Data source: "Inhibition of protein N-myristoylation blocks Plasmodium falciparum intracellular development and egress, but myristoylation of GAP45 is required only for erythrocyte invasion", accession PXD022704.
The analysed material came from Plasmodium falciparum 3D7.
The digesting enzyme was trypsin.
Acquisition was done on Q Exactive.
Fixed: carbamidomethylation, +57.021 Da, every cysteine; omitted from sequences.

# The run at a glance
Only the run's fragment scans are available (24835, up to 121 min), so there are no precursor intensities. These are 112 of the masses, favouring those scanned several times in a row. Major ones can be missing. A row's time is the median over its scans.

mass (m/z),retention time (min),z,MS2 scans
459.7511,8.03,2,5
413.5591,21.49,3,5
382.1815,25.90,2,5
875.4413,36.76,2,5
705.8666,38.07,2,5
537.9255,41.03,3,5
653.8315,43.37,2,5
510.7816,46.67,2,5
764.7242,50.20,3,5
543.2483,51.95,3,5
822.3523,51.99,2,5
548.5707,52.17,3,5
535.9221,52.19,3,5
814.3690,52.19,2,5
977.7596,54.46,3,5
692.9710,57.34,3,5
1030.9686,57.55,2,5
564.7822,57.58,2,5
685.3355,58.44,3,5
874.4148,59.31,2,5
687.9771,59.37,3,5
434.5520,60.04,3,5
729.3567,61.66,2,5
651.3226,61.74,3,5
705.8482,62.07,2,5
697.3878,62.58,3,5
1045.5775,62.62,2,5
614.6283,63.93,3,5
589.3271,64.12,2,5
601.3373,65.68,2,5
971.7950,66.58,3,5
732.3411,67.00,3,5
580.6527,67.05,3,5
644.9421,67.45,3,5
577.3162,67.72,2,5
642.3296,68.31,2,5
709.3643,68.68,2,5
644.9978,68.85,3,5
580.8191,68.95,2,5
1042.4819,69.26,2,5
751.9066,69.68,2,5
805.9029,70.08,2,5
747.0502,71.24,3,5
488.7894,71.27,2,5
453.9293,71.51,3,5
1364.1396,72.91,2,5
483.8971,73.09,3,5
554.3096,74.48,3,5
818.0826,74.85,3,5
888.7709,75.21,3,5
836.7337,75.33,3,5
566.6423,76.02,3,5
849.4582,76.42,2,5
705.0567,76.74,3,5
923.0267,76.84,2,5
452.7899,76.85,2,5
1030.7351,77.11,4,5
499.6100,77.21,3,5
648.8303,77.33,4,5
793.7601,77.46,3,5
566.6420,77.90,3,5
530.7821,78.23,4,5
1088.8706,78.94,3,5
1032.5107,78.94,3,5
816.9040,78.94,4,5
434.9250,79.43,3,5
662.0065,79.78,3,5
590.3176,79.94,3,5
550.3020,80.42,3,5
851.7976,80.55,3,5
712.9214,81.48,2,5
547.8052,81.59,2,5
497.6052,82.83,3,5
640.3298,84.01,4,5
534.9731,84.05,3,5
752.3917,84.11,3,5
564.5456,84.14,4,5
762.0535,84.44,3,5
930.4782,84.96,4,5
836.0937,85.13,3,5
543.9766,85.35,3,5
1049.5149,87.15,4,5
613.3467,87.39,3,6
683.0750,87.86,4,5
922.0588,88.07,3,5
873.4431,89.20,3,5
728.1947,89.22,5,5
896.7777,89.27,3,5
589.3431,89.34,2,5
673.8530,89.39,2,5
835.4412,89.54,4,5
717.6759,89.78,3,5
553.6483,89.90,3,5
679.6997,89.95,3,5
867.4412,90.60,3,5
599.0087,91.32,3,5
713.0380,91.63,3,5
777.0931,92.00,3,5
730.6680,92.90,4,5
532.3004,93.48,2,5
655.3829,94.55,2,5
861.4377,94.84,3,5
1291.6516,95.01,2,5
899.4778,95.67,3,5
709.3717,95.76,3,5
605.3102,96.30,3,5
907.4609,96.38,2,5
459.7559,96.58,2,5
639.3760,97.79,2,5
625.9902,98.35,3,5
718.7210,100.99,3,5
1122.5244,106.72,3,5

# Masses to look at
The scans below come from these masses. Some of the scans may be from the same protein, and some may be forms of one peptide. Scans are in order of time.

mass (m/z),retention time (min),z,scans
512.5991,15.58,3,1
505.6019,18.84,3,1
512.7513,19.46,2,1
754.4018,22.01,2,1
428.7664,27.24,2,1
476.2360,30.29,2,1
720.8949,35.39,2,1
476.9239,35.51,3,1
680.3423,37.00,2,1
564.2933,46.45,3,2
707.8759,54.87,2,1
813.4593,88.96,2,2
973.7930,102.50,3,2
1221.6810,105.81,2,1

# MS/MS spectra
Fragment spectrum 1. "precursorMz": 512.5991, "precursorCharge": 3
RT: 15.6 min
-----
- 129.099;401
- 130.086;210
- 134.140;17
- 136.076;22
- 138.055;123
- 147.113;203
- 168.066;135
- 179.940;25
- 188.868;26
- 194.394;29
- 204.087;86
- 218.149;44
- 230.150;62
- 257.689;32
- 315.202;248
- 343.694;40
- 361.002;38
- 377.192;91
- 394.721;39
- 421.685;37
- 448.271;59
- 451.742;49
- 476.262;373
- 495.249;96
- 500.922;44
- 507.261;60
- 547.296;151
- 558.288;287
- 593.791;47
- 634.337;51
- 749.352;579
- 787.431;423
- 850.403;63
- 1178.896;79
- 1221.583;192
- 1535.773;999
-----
Proposed sequence: RGYVASDTKNEPAK
Reliability: very strong, 99%
From: Elongation factor 1-alpha (PF3D7_1357000, Q8I0P6)
What each peak is:
147.113: y1
218.149: y2
315.202: y3
558.288: y5
343.694: y6++
787.431: y7
495.249: y9++
377.192: b3
476.262: b4
547.296: b5
634.337: b6
749.352: b7
850.403: b8
1221.583: b11
130.086: y1-NH3
1535.773: precursor
230.150: int(TK)
136.076: imm. Y

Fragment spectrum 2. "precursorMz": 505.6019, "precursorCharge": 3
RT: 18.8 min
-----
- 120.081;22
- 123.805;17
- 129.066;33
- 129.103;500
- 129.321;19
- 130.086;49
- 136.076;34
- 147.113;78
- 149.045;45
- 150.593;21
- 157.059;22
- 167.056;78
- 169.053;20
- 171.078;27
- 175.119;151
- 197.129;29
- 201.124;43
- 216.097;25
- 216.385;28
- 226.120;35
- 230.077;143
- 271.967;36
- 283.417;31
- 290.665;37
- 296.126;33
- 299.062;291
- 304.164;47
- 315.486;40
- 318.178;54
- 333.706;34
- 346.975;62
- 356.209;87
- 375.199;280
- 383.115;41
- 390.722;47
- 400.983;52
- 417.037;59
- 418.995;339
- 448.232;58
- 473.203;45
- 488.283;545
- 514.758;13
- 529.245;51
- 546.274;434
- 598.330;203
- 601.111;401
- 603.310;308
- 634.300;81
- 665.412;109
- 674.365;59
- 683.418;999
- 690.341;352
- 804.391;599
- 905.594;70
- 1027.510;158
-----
Proposed sequence: RKPSEINSDIAER
Reliability: very strong, 99%
From: Plasmodium RESA N-terminal domain-containing protein (PF3D7_1102500, Q8IIX5)
What each peak is:
175.119: y1
304.164: y2
375.199: y3
488.283: y4
603.310: y5
690.341: y6
804.391: y7
598.330: b5
356.209: b6++
1027.510: b9
514.758: y9-H2O++
290.665: b5-H2O++
448.232: b8-NH3++

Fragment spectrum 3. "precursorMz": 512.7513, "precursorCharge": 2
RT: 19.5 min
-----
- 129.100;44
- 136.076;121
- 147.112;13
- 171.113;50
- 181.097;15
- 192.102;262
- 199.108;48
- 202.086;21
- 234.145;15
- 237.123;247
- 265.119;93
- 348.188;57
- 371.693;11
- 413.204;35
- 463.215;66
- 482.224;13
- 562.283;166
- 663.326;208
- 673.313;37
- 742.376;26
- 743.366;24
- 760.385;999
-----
Proposed sequence: YTPTVDNSK
Reliability: very strong, 99%
From: Protein transport protein SEC20, putative (PF3D7_1316800, A0A5K1K9E7)
What each peak is:
147.112: y1
234.145: y2
348.188: y3
663.326: y6
760.385: y7
265.119: b2
463.215: b4
562.283: b5
742.376: y7-H2O
743.366: y7-NH3
371.693: y7-H2O++
237.123: a2
171.113: int(TP-CO)
181.097: int(TP-H2O)
199.108: int(TP)
413.204: int(PTVD)
136.076: imm. Y

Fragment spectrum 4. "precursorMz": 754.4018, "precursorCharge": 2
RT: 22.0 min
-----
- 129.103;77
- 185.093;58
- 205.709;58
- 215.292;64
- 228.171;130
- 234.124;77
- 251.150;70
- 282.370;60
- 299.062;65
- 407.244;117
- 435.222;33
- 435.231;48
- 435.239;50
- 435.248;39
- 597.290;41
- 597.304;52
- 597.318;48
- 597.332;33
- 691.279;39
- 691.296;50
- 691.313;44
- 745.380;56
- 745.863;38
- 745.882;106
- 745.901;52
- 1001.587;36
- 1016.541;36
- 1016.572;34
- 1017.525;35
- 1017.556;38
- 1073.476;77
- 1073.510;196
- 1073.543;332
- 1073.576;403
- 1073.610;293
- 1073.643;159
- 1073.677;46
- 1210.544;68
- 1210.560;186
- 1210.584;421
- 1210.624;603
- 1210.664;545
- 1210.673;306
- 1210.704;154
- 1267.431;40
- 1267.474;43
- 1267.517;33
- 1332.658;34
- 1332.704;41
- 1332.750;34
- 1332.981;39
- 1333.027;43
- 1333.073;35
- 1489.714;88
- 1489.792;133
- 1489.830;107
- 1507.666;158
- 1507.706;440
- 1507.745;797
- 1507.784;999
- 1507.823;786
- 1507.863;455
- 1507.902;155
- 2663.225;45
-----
Proposed sequence: no confident match

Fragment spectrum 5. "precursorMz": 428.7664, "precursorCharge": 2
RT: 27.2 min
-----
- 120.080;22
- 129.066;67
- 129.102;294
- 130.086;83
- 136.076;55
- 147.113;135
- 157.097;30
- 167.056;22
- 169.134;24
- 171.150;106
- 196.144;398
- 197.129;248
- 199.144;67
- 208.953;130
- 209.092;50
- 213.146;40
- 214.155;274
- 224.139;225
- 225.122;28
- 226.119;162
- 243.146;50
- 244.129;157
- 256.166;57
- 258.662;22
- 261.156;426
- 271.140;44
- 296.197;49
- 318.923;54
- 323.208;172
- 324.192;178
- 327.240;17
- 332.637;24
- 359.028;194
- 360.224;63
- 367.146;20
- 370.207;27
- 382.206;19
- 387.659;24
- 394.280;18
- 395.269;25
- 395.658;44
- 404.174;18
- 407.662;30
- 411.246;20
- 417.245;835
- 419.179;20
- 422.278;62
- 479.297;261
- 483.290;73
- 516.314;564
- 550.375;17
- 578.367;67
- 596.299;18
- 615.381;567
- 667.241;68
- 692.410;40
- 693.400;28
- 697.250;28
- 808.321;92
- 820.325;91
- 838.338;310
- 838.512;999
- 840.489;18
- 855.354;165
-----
Proposed sequence: QIVVGVNK
Reliability: very strong, 99%
From: Elongation factor 1-alpha (PF3D7_1357000, Q8I0P6)
What each peak is:
147.113: y1
261.156: y2
360.224: y3
417.245: y4
516.314: y5
258.662: y5++
615.381: y6
129.102: y1-H2O
130.086: y1-NH3
243.146: y2-H2O
244.129: y2-NH3
224.139: b2-H2O
225.122: b2-NH3
323.208: b3-H2O
324.192: b3-NH3
422.278: b4-H2O
479.297: b5-H2O
578.367: b6-H2O
692.410: b7-H2O
214.155: a2
157.097: int(VG)
171.150: int(VV-CO)
199.144: int(VV)
256.166: int(VVG)
271.140: int(GVN)
370.207: int(VGVN)

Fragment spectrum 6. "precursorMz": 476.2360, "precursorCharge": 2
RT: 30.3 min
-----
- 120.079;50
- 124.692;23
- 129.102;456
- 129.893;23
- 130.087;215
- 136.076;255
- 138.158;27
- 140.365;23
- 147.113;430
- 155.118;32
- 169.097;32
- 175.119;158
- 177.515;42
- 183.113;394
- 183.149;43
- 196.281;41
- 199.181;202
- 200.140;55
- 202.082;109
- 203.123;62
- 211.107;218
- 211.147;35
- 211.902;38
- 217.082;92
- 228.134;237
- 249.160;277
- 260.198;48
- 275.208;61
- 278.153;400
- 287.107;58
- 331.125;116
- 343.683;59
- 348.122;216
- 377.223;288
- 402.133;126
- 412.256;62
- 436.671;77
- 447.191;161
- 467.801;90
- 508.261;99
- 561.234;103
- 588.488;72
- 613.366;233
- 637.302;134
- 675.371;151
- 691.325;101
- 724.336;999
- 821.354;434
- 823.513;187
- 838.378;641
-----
Proposed sequence: LNSEMVMK
Reliability: very strong, 99%
From: Ras-related protein Rab-5B (RAB5b, Q76NM7)
What each peak is:
147.113: y1
278.153: y2
377.223: y3
508.261: y4
637.302: y5
724.336: y6
838.378: y7
228.134: b2
129.102: y1-H2O
130.087: y1-NH3
821.354: y7-NH3
211.107: b2-NH3
200.140: a2
202.082: int(NS)
217.082: int(SE)
331.125: int(NSE)
348.122: int(SEM)
447.191: int(SEMV)

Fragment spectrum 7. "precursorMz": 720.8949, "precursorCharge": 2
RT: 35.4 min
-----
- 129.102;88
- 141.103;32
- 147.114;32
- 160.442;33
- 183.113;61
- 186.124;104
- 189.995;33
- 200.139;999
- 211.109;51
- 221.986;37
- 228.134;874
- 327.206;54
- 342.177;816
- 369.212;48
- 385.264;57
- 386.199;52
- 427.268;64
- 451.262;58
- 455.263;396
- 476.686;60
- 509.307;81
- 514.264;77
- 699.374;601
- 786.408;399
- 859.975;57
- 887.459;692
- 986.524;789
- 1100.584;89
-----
Proposed sequence: NINIVTSPAQQQK
Reliability: very strong, 99%
From: Ras-related protein Rab-5B (RAB5b, Q76NM7)
What each peak is:
147.114: y1
699.374: y6
786.408: y7
887.459: y8
986.524: y9
228.134: b2
342.177: b3
455.263: b4
129.102: y1-H2O
386.199: y3-NH3
514.264: y4-NH3
211.109: b2-NH3
200.139: a2
427.268: a4

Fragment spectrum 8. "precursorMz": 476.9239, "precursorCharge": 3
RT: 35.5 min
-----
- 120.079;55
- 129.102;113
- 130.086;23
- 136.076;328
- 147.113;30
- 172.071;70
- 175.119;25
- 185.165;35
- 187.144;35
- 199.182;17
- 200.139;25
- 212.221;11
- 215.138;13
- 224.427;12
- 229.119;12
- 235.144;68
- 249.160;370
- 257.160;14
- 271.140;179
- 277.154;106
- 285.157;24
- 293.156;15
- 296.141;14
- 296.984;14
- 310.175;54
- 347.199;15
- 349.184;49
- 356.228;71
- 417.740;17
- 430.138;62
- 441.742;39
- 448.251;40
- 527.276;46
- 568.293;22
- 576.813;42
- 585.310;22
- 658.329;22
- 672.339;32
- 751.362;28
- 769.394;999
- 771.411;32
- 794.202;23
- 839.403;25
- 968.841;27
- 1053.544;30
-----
Proposed sequence: IYVGNLPSHVSSR
Reliability: very strong, 99%
From: Serine/arginine-rich splicing factor 1 (PF3D7_0517300, Q8I3T5)
What each peak is:
175.119: y1
349.184: y3
448.251: y4
585.310: y5
293.156: y5++
672.339: y6
769.394: y7
441.742: y8++
1053.544: y10
527.276: y10++
576.813: y11++
277.154: b2
249.160: a2
172.071: int(GN)
271.140: int(VGN)
285.157: int(GNL)
136.076: imm. Y

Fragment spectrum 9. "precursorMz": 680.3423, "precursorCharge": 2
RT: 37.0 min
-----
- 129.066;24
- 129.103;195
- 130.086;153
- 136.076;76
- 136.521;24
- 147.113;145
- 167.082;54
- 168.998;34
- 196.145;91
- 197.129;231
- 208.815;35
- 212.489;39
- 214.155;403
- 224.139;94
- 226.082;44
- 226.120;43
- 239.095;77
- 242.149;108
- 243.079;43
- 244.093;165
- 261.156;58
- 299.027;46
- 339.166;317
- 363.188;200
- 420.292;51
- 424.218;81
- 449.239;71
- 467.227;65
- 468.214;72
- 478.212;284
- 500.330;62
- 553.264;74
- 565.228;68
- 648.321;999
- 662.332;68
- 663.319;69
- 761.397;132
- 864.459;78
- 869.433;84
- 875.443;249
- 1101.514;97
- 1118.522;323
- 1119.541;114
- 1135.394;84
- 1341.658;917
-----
Proposed sequence: QLNENIGIDSEK
Reliability: very strong, 99%
From: LETM1-like protein, putative (PF3D7_0417300, Q8I1R5)
What each peak is:
147.113: y1
363.188: y3
478.212: y4
648.321: y6
761.397: y7
875.443: y8
1118.522: y10
242.149: b2
129.103: y1-H2O
130.086: y1-NH3
1101.514: y10-NH3
224.139: b2-H2O
339.166: b3-NH3
467.227: b4-H2O
468.214: b4-NH3
864.459: b8-H2O
214.155: a2
226.082: int(NE-H2O)
244.093: int(NE)

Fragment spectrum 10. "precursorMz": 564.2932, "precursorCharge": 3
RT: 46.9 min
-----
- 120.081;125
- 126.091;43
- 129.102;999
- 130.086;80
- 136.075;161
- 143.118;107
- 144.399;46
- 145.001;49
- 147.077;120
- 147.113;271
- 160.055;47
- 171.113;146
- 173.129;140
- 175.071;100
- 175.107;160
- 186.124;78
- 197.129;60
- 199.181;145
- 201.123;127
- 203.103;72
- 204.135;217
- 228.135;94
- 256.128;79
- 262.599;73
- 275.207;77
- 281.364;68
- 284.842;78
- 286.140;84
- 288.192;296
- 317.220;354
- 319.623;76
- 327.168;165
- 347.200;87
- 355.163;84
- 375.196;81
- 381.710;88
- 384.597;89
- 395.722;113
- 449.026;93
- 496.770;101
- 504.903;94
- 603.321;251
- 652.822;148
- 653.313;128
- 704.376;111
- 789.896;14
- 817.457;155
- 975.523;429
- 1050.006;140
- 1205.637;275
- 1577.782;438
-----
Proposed sequence: LGDSITEGTINEWKK
Reliability: very strong, 99%
From: dihydrolipoyllysine-residue succinyltransferase (PF3D7_1320800, Q8IEA6)
What each peak is:
147.113: y1
275.207: y2
704.376: y5
817.457: y6
975.523: y8
603.321: y10++
1577.782: y14
171.113: b2
286.140: b3
129.102: y1-H2O
130.086: y1-NH3
355.163: b4-H2O
143.118: a2

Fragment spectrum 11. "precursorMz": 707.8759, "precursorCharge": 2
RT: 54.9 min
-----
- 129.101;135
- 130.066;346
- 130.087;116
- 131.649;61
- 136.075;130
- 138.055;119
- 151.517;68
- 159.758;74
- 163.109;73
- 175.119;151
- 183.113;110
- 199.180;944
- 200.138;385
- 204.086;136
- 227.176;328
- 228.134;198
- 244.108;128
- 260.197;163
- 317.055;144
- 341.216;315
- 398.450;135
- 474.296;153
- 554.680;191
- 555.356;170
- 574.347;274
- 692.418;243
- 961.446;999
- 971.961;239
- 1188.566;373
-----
Proposed sequence: ILNINEDEDVIK
Reliability: strong, 85%
Other candidates: ILNDIINEDDIK, very weak, 5%
The evidence is split between these peptides.
From: Rhoptry protein (PF3D7_1466900, Q8IKG8)
What each peak is, assuming the first:
260.197: y2
474.296: y4
961.446: y8
1188.566: y10
227.176: b2
341.216: b3
129.101: y1-H2O
130.087: y1-NH3
199.180: a2
200.138: int(LN-CO)
228.134: int(LN)

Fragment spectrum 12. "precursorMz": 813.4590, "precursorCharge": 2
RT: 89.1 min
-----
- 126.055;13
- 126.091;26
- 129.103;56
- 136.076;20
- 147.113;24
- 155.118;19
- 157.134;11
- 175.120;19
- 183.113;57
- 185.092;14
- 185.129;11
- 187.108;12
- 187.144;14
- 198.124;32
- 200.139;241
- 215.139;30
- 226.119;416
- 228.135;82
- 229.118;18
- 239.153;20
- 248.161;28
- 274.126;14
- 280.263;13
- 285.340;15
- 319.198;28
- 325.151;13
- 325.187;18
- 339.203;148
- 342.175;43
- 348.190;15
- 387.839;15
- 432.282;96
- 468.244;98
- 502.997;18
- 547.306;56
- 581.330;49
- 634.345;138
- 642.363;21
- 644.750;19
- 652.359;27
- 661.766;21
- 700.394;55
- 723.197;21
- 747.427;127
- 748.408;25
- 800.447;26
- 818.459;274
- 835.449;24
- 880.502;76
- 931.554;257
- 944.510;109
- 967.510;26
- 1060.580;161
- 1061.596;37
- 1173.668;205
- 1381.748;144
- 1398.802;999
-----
Proposed sequence: NLPQLELALSDLATK
Reliability: very strong, 99%
From: dihydrolipoyllysine-residue succinyltransferase (PF3D7_1320800, Q8IEA6)
What each peak is:
147.113: y1
248.161: y2
319.198: y3
432.282: y4
547.306: y5
634.345: y6
747.427: y7
818.459: y8
931.554: y9
1060.580: y10
1173.668: y11
1398.802: y13
228.135: b2
325.187: b3
129.103: y1-H2O
800.447: y8-H2O
642.363: y12-H2O++
1381.748: y13-NH3
1061.596: b10-H2O
200.139: a2
157.134: int(LA-CO)
185.129: int(LA)
198.124: int(PQ-CO)
226.119: int(PQ)
229.118: int(DL)
339.203: int(LPQ)
468.244: int(PQLE)
581.330: int(PQLEL)

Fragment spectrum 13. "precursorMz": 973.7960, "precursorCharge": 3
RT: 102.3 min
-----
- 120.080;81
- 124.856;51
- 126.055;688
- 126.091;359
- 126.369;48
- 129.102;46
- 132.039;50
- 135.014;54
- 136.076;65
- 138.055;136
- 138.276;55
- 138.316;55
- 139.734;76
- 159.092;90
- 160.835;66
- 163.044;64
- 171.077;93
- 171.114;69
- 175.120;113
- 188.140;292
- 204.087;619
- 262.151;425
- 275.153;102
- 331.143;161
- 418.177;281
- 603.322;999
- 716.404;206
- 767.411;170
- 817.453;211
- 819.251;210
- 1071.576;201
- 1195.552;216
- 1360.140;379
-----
Proposed sequence: none found

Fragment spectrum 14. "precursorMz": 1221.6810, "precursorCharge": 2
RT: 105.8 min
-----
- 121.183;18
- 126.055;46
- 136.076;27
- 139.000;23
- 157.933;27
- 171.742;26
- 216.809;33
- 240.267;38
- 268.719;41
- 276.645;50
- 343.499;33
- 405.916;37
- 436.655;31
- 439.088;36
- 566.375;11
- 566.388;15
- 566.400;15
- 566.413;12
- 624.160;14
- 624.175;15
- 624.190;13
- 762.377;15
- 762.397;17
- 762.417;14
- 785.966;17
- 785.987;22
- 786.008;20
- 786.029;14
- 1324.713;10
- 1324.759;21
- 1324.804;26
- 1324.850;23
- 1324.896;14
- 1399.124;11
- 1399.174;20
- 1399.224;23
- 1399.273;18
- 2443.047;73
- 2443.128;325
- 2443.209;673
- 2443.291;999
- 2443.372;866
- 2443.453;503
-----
Proposed sequence: not identified

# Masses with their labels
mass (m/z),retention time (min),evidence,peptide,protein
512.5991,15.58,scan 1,RGYVASDTKNEPAK,Elongation factor 1-alpha (Q8I0P6)
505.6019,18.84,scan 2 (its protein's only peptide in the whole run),RKPSEINSDIAER,Plasmodium RESA N-terminal domain-containing protein (Q8IIX5) (rests on one peptide)
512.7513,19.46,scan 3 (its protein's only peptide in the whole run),YTPTVDNSK,"Protein transport protein SEC20, putative (A0A5K1K9E7) (rests on one peptide)"
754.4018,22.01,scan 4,no label,-
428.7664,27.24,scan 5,QIVVGVNK,Elongation factor 1-alpha (Q8I0P6)
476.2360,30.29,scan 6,LNSEMVMK,RAB5b
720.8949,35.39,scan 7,NINIVTSPAQQQK,RAB5b
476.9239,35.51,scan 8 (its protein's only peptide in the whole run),IYVGNLPSHVSSR,Serine/arginine-rich splicing factor 1 (Q8I3T5) (rests on one peptide)
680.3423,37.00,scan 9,QLNENIGIDSEK,"LETM1-like protein, putative (Q8I1R5)"
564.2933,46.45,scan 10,LGDSITEGTINEWKK,dihydrolipoyllysine-residue succinyltransferase (Q8IEA6)
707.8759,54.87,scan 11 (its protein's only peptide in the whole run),ILNINEDEDVIK,Rhoptry protein (Q8IKG8) (rests on one peptide)
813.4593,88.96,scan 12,NLPQLELALSDLATK,dihydrolipoyllysine-residue succinyltransferase (Q8IEA6)
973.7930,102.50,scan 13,no label,-
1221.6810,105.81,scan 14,no label,-

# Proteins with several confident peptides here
- Scans 1 and 5: 2 peptides of Elongation factor 1-alpha (PF3D7_1357000, Q8I0P6). These scans cover residues 147-154 and 308-321 of its 443 residues.
- Scans 6 and 7: 2 peptides of Ras-related protein Rab-5B (RAB5b, Q76NM7). These scans cover residues 15-27 and 156-163 of its 207 residues.
- Scans 10 and 12: 2 peptides of dihydrolipoyllysine-residue succinyltransferase (PF3D7_1320800, Q8IEA6). These scans cover residues 53-67 and 307-321 of its 421 residues.